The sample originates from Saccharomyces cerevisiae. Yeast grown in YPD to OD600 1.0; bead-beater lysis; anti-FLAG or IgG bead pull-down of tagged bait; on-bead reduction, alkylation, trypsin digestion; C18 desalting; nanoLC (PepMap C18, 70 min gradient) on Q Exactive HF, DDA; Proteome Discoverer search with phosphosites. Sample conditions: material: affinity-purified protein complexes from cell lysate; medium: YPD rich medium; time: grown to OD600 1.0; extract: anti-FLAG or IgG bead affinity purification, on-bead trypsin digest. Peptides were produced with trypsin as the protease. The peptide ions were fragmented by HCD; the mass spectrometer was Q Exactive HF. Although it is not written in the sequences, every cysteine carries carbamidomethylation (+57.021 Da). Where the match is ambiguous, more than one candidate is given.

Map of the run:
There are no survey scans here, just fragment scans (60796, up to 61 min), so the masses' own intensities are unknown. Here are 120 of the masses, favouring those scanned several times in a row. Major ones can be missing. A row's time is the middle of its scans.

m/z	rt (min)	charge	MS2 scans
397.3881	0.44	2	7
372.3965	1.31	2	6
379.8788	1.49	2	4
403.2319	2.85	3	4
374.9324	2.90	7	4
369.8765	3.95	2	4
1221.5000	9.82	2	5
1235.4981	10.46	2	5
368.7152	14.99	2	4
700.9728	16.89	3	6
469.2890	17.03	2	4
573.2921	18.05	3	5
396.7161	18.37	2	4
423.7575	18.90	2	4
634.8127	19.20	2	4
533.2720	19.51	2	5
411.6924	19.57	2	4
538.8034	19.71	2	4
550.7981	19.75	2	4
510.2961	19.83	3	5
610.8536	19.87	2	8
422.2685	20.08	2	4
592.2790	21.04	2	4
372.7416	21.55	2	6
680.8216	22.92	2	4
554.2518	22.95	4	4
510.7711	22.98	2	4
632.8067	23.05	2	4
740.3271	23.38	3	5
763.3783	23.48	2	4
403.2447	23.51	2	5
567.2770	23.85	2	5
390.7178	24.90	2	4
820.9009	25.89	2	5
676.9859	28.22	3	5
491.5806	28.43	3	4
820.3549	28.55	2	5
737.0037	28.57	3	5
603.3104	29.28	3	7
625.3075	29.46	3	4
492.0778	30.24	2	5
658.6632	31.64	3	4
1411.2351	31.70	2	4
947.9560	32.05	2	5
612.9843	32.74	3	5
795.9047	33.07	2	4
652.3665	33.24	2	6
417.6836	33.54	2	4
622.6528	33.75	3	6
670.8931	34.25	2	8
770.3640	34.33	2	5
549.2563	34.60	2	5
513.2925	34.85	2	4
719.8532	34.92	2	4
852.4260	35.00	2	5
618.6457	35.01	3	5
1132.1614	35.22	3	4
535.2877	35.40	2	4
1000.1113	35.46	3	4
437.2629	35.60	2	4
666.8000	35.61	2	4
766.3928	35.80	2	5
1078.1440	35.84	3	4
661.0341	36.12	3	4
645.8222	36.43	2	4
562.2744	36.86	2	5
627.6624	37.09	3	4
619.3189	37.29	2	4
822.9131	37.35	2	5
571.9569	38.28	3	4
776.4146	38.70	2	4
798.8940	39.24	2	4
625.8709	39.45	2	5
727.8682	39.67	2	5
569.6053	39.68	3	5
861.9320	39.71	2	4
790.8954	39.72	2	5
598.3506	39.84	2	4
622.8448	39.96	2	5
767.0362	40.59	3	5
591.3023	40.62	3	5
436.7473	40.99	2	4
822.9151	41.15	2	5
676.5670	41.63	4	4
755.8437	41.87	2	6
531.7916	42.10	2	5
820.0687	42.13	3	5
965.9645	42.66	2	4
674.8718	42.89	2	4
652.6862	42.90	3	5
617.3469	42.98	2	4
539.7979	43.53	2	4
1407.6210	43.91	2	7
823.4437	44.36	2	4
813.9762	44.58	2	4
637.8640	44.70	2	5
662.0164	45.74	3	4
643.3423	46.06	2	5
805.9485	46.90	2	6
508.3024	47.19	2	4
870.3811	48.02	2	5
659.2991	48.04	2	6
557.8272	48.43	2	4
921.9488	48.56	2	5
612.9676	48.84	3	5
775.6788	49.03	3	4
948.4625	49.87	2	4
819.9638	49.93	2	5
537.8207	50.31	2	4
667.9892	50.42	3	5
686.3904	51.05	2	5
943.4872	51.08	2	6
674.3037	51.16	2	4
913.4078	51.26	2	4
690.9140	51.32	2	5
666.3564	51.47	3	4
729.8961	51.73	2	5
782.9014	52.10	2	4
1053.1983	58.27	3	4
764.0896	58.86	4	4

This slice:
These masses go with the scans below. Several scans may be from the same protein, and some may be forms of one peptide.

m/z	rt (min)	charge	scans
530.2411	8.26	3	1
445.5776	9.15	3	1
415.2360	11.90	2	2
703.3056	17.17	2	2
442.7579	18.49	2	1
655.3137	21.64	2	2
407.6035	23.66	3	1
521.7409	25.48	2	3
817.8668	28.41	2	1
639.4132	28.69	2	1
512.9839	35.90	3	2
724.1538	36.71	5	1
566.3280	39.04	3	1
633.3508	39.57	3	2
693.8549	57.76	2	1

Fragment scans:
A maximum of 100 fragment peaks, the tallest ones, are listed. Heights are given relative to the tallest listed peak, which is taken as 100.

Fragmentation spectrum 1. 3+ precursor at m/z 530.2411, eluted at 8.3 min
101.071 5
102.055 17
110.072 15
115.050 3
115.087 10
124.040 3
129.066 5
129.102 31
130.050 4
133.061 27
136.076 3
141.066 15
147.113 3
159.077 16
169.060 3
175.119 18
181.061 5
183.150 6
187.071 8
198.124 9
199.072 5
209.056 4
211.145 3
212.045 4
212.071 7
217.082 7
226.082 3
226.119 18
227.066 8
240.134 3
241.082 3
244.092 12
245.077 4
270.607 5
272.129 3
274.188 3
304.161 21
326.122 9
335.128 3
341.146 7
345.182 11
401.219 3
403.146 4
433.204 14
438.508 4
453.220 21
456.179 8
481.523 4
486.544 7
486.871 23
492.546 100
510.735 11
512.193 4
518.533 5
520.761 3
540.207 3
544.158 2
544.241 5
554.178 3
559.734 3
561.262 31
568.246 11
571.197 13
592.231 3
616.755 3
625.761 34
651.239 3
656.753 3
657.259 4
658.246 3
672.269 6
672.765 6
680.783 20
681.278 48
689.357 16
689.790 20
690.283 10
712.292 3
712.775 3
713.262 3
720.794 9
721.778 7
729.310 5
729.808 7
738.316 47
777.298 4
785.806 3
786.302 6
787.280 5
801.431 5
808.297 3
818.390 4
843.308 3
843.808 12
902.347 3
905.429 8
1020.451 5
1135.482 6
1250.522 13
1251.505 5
Rank 1: IPQDDDSEKQEER, 99%
Peak labels: 101.071 imm Q, 102.055 imm E, 175.119 y1, 183.150 a2, 198.124 PQ-CO internal, 199.072 SE-H2O internal, 211.145 b2, 217.082 SE internal, 226.119 PQ internal, 244.092 QD internal, 272.129 y4-H2O 2+, 304.161 y2, 341.146 PQD internal, 345.182 y5 2+, 433.204 y3, 453.220 y7 2+, 492.546 y12 3+, 510.735 y8 2+, 544.241 y4-NH3, 559.734 y9-NH3 2+, 561.262 y4, 568.246 y9 2+, 571.197 PQDDD internal, 616.755 y10-H2O 2+, 625.761 y10 2+, 680.783 y11-H2O 2+, 681.278 y11-NH3 2+, 689.357 y5, 689.790 y11 2+, 729.310 y12-H2O 2+, 729.808 y12-NH3 2+, 738.316 y12 2+, 905.429 y7, 1020.451 y8, 1135.482 y9, 1250.522 y10

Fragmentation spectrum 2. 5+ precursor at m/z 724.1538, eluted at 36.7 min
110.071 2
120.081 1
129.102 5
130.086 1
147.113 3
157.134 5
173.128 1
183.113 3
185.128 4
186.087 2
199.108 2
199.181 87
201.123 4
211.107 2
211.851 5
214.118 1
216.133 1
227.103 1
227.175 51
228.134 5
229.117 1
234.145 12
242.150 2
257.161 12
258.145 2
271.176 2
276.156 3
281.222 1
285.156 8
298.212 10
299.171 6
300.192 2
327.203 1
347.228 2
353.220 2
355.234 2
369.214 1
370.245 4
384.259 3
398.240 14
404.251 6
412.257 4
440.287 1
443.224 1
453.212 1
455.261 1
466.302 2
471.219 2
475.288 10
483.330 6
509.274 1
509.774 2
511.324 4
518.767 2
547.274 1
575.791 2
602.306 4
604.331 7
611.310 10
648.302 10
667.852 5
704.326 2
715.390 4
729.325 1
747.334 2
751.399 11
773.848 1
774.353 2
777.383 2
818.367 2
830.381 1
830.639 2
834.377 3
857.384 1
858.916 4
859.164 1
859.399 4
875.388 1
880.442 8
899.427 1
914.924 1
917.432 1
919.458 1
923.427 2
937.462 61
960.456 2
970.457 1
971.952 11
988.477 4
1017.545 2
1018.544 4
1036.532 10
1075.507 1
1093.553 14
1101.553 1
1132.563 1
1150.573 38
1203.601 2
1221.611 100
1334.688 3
Rank 1: no reliable match

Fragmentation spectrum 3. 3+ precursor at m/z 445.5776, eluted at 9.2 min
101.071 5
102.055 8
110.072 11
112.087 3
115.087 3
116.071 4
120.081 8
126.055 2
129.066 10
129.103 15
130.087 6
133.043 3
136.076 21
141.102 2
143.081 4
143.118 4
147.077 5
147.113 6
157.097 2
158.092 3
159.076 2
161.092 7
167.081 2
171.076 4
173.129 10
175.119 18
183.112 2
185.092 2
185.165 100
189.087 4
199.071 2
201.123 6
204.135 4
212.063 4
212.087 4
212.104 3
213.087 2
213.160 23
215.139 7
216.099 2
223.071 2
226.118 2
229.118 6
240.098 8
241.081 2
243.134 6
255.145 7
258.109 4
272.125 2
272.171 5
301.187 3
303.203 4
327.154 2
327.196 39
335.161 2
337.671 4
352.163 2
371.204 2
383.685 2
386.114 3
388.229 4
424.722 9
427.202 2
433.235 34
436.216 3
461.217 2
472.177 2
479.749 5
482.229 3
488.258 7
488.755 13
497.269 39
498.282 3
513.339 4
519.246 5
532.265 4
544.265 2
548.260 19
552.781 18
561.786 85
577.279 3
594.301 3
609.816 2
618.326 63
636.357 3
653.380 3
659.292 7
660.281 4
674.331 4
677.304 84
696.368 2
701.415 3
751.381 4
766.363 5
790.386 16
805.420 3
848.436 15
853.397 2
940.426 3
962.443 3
Rank 1: VLEQPDRPQPR, 99%
Peak labels: 101.071 imm Q, 102.055 imm E, 112.087 imm R-NH3, 158.092 y1-NH3, 175.119 y1, 185.092 PD-CO internal, 185.165 a2, 213.087 PD internal, 213.160 b2, 215.139 LE-CO internal, 226.118 QP internal, 240.098 EQ-H2O internal, 243.134 LE internal, 255.145 y2-NH3, 258.109 EQ internal, 272.171 y2, 327.196 y5 2+, 424.722 y7-NH3 2+, 433.235 y7 2+, 488.258 y8-H2O 2+, 488.755 y8-NH3 2+, 497.269 y8 2+, 552.781 y9-H2O 2+, 561.786 y9 2+, 594.301 PDRPQ internal, 609.816 y10-NH3 2+, 618.326 y10 2+, 636.357 y5-NH3, 653.380 y5, 751.381 y6-NH3, 848.436 y7-NH3

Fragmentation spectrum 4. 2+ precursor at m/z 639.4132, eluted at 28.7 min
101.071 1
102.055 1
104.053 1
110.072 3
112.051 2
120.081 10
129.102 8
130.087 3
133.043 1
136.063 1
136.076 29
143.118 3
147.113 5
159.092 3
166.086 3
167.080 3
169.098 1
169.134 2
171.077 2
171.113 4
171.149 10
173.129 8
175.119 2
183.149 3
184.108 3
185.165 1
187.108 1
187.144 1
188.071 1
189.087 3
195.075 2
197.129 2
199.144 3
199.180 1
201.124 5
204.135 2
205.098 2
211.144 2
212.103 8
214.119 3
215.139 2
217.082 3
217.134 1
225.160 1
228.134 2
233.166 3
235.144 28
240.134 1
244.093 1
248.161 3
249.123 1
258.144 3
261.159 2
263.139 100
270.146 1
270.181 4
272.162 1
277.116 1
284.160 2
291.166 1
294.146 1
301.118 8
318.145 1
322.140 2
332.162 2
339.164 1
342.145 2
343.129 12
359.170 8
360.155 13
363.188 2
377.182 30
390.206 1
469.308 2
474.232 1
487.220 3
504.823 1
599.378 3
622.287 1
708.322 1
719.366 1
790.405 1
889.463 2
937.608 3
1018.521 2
Rank 1: GLVAPLKPLIEK, 50%
Peak labels: 102.055 imm E, 129.102 y1-H2O, 130.087 y1-NH3, 143.118 a2, 147.113 y1, 171.113 b2, 258.144 y2-H2O, 270.181 b3, 469.308 y8 2+, 504.823 y9 2+, 599.378 y5, 937.608 y8

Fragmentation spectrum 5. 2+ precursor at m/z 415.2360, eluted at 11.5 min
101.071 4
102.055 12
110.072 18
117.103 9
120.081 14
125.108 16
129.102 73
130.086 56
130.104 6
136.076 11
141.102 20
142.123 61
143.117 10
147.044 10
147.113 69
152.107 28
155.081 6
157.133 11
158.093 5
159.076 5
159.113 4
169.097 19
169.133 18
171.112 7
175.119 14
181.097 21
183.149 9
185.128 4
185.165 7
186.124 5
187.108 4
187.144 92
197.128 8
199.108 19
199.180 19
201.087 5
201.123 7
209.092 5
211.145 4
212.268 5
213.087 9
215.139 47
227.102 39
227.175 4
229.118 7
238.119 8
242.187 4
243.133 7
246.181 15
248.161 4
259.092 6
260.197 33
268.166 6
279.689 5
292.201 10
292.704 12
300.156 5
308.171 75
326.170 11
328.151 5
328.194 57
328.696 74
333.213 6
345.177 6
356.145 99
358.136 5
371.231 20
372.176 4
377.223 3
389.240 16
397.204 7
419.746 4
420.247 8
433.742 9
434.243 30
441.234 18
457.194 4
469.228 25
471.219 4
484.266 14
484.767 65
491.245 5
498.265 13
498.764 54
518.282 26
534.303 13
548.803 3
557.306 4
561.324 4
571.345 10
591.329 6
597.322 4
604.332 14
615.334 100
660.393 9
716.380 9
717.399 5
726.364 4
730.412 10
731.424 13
Rank 1: LTPEEIK, 99%
Peak labels: 102.055 imm E, 129.102 y1-H2O, 130.086 y1-NH3, 130.104 y1-H2O iso1, 147.113 y1, 187.144 a2, 197.128 b2-H2O, 215.139 b2, 242.187 y2-H2O, 260.197 y2, 308.171 y5 2+, 328.151 TPE internal, 356.145 PEE internal, 371.231 y3-H2O, 372.176 EEI internal, 389.240 y3, 441.234 b4, 457.194 TPEE internal, 469.228 PEEI internal, 518.282 y4, 597.322 y5-H2O, 615.334 y5, 716.380 y6

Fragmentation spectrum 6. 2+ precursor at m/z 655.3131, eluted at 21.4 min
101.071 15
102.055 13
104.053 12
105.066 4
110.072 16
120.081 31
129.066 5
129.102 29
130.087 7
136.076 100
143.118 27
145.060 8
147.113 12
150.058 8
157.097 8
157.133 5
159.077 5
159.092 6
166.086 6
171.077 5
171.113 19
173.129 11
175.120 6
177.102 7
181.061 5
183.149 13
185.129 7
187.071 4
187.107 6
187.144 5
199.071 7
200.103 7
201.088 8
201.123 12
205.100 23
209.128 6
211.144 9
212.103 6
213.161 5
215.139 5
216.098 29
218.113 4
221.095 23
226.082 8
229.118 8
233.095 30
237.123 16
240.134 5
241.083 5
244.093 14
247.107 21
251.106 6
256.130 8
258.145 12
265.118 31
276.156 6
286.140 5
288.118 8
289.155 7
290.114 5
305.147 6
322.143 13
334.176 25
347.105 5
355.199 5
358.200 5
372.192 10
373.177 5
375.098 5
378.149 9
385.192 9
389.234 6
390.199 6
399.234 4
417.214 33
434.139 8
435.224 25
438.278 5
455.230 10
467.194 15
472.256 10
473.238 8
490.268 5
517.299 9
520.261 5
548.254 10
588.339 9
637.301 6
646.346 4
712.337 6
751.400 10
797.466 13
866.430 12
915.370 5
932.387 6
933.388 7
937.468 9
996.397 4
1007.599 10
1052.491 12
Rank 1: SGLDADYAGAIEK, 90%
Peak labels: 102.055 imm E, 129.102 y1-H2O, 130.087 y1-NH3, 136.076 imm Y, 145.060 b2, 147.113 y1, 200.103 AGA internal, 240.134 b3-H2O, 258.145 b3, 276.156 y2, 286.140 GLD internal, 373.177 b4, 389.234 y3, 517.299 y5, 588.339 y6, 751.400 y7, 866.430 y8, 937.468 y9, 1052.491 y10

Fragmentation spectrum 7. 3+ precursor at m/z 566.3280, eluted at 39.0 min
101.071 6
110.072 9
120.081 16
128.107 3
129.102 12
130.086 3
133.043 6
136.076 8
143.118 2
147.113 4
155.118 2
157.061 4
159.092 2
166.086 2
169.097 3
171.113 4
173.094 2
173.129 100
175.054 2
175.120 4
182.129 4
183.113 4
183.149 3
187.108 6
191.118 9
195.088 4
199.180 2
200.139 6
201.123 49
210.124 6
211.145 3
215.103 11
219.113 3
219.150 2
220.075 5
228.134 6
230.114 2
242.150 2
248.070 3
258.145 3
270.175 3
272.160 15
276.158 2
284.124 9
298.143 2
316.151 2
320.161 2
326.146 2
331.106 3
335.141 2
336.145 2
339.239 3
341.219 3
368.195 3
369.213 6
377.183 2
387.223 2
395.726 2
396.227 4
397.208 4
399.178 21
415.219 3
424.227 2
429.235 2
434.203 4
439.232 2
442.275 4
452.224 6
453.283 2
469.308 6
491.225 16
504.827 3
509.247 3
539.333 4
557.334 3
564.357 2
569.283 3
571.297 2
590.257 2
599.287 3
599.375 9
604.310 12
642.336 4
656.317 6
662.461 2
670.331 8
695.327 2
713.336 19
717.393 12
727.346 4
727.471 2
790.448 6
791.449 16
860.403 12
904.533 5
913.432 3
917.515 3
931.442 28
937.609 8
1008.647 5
Rank 1: CSTAGLVAPLKPLIEK, 90%
Peak labels: 129.102 y1-H2O, 130.086 y1-NH3, 133.043 a1, 147.113 y1, 220.075 a2, 248.070 b2, 258.145 y2-H2O, 276.158 y2, 331.106 b3-H2O, 469.308 y8 2+, 504.827 y9 2+, 590.257 b6, 599.375 y5, 727.471 y6, 937.609 y8, 1008.647 y9

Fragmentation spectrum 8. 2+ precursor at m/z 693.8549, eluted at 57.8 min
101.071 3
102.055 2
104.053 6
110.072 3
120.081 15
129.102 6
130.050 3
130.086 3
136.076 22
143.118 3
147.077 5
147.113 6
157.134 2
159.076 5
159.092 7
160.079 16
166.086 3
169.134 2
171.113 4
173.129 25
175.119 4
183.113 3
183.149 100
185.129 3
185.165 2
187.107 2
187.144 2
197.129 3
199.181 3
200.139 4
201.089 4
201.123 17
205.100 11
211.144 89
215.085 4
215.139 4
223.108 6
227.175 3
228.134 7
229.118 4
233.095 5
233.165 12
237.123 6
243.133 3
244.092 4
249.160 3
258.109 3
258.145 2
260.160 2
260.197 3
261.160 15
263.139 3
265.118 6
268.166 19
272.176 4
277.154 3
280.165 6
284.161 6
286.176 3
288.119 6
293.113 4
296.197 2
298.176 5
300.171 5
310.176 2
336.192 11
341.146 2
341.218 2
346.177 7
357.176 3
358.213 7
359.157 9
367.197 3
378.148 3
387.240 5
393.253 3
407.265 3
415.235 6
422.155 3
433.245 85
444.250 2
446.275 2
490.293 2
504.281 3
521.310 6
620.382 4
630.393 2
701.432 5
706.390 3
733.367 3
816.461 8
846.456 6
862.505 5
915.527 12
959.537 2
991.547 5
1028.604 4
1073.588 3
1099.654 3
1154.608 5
Rank 1: MTYEELVNFLK, 90%
Peak labels: 102.055 imm E, 104.053 imm M, 120.081 imm F, 129.102 y1-H2O, 130.086 y1-NH3, 136.076 imm Y, 147.113 y1, 205.100 a2, 215.085 b2-H2O, 233.095 b2, 260.197 y2, 378.148 b3-H2O, 407.265 y3, 504.281 y4-NH3, 521.310 y4, 620.382 y5, 862.505 y7, 991.547 y8, 1154.608 y9

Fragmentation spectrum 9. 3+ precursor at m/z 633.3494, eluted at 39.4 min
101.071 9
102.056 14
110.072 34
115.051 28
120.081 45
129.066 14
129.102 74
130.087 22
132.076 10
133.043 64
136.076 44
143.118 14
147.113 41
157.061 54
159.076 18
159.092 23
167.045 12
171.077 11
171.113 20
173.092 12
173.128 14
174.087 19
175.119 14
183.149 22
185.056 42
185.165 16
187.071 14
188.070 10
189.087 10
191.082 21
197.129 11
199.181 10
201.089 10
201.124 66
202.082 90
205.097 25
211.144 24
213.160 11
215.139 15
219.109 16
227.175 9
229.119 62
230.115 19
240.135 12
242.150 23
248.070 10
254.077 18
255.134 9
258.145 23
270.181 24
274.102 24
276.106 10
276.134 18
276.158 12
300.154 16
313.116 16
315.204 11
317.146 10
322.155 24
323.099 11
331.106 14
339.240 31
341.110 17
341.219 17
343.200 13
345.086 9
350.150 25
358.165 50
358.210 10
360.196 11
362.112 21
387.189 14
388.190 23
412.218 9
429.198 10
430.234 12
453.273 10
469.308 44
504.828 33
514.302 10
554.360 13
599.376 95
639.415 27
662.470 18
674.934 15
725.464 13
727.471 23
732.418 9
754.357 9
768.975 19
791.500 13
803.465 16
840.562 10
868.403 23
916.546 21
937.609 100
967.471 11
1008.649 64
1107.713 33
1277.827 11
Relative to scan 7, this peptide measures about 201.06 Da heavier. Recurring here: scan 7's y1, y2, y5, y6, y8, y8 2+, y9 and y9 2+.
Rank 1: SNCSTAGLVAPLKPLIEK, 99%
Peak labels: 102.056 imm E, 129.102 y1-H2O, 130.087 y1-NH3, 133.043 imm C(cam), 147.113 y1, 174.087 a2, 185.056 b2-NH3, 202.082 b2, 230.115 TAG internal, 242.150 AGL internal, 258.145 y2-H2O, 270.181 GLV internal, 276.158 y2, 317.146 STAG internal, 339.240 PLK internal, 341.219 AGLV internal, 343.200 TAGL internal, 345.086 b3-NH3, 362.112 b3, 453.273 PLIE internal, 469.308 y8 2+, 504.828 y9 2+, 554.360 y10 2+, 599.376 y5, 639.415 y12 2+, 674.934 y13 2+, 725.464 y14 2+, 727.471 y6, 768.975 y15 2+, 840.562 y7, 937.609 y8, 1008.649 y9, 1107.713 y10, 1277.827 y12

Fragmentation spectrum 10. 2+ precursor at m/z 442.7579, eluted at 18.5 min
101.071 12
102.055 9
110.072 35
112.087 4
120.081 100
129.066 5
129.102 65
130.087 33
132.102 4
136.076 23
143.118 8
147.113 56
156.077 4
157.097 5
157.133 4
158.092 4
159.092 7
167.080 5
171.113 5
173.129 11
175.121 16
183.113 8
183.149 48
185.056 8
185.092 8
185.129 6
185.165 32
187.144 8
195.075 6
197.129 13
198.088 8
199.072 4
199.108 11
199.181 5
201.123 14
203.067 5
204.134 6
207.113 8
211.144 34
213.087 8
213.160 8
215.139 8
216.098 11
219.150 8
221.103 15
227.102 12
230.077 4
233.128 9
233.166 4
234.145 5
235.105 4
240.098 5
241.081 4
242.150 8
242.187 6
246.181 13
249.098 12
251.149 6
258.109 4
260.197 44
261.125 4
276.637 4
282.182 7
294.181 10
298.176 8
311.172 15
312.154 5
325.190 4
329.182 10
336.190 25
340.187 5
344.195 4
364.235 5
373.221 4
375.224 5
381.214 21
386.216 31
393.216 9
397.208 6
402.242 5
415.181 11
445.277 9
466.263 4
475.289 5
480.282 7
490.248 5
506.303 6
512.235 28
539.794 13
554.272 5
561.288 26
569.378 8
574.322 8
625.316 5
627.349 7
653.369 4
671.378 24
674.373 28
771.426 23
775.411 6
Rank 1: LPLADDIK, 99%
Peak labels: 129.102 y1-H2O, 130.087 y1-NH3, 147.113 y1, 183.149 a2, 211.144 b2, 242.187 y2-H2O, 260.197 y2, 282.182 PLA internal, 375.224 y3, 386.216 y7 2+, 397.208 PLAD internal, 415.181 LADD internal, 490.248 y4, 512.235 PLADD internal, 561.288 y5, 625.316 b6, 674.373 y6, 771.426 y7

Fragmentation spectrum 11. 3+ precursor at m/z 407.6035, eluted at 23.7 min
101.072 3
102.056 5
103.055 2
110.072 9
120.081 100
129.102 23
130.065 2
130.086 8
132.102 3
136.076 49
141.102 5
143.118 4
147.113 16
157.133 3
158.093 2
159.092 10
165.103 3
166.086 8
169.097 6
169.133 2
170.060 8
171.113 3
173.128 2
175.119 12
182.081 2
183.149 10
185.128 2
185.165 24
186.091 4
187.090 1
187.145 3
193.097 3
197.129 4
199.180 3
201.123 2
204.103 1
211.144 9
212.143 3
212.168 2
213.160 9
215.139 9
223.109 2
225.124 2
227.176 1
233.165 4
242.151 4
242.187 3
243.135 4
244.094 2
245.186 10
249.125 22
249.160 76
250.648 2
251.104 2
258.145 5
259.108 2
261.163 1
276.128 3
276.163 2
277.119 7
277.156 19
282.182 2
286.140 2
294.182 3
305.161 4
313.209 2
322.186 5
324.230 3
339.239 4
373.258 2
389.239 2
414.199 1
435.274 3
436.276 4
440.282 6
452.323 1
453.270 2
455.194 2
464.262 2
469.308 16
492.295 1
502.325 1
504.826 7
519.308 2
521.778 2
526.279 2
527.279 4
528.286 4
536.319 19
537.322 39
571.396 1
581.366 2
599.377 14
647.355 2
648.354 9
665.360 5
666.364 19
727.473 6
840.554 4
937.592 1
Against scan 7, this peptide measures about 476.17 Da lighter. Shared peaks include scan 7's y1, y5, y6, y8 2+ and y9 2+.
Rank 1: LVAPLKPLIEK, 99%
Peak labels: 102.056 imm E, 129.102 y1-H2O, 130.086 y1-NH3, 147.113 y1, 185.165 a2, 213.160 b2, 258.145 y2-H2O, 313.209 y8 3+, 389.239 y3, 469.308 y8 2+, 502.325 y4, 504.826 y9 2+, 581.366 y5-H2O, 599.377 y5, 727.473 y6, 840.554 y7

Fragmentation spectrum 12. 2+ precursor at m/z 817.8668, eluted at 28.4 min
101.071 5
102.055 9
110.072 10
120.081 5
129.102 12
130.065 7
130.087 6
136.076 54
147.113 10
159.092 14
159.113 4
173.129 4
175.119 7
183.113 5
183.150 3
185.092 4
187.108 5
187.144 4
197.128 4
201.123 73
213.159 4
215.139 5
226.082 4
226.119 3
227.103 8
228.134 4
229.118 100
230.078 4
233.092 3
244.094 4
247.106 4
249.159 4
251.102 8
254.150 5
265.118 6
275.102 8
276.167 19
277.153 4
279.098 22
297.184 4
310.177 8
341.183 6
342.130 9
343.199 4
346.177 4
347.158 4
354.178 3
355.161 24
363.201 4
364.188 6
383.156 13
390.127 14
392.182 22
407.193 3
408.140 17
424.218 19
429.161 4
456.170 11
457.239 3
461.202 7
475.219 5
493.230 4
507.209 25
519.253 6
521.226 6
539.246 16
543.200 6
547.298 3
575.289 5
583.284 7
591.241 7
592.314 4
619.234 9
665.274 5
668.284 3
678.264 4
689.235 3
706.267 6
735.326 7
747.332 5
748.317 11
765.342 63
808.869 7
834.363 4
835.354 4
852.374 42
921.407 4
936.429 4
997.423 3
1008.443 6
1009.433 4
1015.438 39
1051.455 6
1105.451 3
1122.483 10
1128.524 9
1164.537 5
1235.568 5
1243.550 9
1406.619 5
Rank 1: VEYDIYSPEDNYK, 99%
Peak labels: 102.055 imm E, 129.102 y1-H2O, 130.087 y1-NH3, 136.076 imm Y, 147.113 y1, 185.092 SP internal, 201.123 a2, 227.103 PE internal, 229.118 b2, 230.078 DN internal, 233.092 YS-H2O internal, 249.159 IY-CO internal, 251.102 YS internal, 277.153 IY internal, 279.098 YD internal, 310.177 y2, 342.130 PED internal, 364.188 a3, 390.127 EYD-H2O internal, 392.182 b3, 407.193 y3-NH3, 408.140 EYD internal, 424.218 y3, 429.161 SPED internal, 456.170 PEDN internal, 507.209 b4, 521.226 EYDI internal, 539.246 y4, 619.234 PEDNY internal, 668.284 y5, 747.332 y6-H2O, 748.317 y6-NH3, 765.342 y6, 834.363 y7-H2O, 835.354 y7-NH3, 852.374 y7, 997.423 y8-H2O, 1015.438 y8, 1128.524 y9, 1243.550 y10, 1406.619 y11

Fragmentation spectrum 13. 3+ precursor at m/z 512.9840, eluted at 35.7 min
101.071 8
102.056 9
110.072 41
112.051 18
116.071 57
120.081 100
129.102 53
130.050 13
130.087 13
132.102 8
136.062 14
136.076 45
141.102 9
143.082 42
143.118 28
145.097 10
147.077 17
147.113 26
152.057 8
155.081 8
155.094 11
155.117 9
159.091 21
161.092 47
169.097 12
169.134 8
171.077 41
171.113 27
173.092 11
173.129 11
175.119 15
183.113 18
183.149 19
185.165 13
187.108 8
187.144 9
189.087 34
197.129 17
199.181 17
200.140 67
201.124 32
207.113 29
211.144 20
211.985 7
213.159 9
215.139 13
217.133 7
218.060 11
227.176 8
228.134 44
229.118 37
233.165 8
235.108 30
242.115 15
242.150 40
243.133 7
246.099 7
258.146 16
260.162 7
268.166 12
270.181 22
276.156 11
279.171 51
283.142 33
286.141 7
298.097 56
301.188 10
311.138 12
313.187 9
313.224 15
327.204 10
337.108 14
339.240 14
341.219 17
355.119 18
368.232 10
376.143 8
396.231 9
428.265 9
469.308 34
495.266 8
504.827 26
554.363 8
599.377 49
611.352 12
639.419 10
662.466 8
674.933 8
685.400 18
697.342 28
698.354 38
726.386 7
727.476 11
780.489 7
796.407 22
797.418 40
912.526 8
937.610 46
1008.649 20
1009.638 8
Relative to scan 7, the neutral mass is about 160.03 Da lighter. Shared peaks include scan 7's y1, y2, y5, y6, y8, y8 2+, y9 and y9 2+.
Rank 1: STAGLVAPLKPLIEK, 99%
Peak labels: 102.056 imm E, 129.102 y1-H2O, 130.087 y1-NH3, 147.113 y1, 161.092 a2, 171.077 b2-H2O, 189.087 b2, 242.115 b3-H2O, 242.150 AGL internal, 258.146 y2-H2O, 268.166 VAP internal, 270.181 GLV internal, 276.156 y2, 339.240 PLK internal, 341.219 AGLV internal, 469.308 y8 2+, 504.827 y9 2+, 554.363 y10 2+, 599.377 y5, 639.419 y12 2+, 662.466 PLKPLI internal, 674.933 y13 2+, 727.476 y6, 937.610 y8, 1008.649 y9

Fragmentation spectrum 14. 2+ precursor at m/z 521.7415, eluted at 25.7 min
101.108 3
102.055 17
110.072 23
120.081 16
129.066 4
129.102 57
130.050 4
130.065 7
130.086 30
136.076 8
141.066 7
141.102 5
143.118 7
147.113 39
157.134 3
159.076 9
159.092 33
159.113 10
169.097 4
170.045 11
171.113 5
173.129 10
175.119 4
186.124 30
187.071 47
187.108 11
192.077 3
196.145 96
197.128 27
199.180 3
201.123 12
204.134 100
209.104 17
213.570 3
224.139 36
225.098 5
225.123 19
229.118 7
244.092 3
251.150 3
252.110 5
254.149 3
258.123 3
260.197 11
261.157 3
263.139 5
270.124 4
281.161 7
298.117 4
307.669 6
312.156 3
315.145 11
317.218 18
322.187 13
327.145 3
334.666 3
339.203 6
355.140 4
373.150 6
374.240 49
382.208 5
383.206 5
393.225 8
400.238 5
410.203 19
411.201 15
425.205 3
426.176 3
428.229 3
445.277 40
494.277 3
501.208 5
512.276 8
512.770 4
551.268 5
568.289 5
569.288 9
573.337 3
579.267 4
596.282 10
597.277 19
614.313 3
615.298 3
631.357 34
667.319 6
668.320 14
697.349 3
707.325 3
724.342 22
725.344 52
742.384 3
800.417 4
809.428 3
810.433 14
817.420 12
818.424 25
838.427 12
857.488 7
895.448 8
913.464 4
Rank 1: not identified

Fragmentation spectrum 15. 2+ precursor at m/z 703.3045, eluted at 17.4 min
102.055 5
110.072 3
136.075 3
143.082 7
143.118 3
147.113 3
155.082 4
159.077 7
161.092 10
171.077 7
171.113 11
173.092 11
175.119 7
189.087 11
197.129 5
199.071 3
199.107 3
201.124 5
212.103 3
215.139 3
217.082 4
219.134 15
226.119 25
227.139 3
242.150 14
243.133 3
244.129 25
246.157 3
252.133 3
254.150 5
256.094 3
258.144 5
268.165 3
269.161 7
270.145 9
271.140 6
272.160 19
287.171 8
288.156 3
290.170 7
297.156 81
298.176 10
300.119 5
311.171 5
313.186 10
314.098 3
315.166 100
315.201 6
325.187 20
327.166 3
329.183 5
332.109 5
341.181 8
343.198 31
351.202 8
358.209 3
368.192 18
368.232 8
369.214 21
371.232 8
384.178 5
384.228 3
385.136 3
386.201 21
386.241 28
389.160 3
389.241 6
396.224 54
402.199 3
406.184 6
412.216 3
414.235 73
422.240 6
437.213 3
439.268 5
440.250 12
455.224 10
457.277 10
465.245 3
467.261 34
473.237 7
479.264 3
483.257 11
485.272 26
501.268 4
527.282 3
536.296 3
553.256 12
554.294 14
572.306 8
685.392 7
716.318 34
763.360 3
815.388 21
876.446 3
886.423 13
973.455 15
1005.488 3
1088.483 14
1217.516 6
Rank 1: TSEDSAVYFCAR, 90%
Peak labels: 102.055 imm E, 136.075 imm Y, 161.092 a2, 171.077 b2-H2O, 175.119 y1, 189.087 b2, 246.157 y2, 300.119 b3-H2O, 389.160 y3-NH3, 406.184 y3, 553.256 y4, 716.318 y5, 815.388 y6, 886.423 y7, 973.455 y8, 1088.483 y9, 1217.516 y10

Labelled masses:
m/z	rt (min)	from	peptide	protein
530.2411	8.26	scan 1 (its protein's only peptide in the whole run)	IPQDDDSEKQEER	SEG2 (rests on one peptide)
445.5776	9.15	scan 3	VLEQPDRPQPR	HOM2
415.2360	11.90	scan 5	LTPEEIK	HOM2
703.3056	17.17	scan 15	TSEDSAVYFCAR	-
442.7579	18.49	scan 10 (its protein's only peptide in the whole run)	LPLADDIK	TPO5 (rests on one peptide)
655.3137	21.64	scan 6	SGLDADYAGAIEK	HOM2
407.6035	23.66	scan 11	LVAPLKPLIEK	HOM2
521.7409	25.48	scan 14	unassigned	-
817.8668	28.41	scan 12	VEYDIYSPEDNYK	PCS60
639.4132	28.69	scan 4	GLVAPLKPLIEK (uncertain)	HOM2, if the peptide is right
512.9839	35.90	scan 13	STAGLVAPLKPLIEK	HOM2
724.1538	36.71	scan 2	unassigned	-
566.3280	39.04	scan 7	CSTAGLVAPLKPLIEK	HOM2
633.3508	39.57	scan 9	SNCSTAGLVAPLKPLIEK	HOM2
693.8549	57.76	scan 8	MTYEELVNFLK	PCS60

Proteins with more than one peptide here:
- Scans 3, 5, 6, 7, 9, 11 and 13: 7 peptides of Aspartate-semialdehyde dehydrogenase (HOM2, P13663). These scans cover residues 83-95, 154-171, 236-242 and 301-311 of its 365 residues. Scan 4 may belong here too.
- Scans 8 and 12: 2 peptides of Oxalate--CoA ligase (PCS60, P38137). These scans cover residues 150-162 and 488-498 of its 543 residues.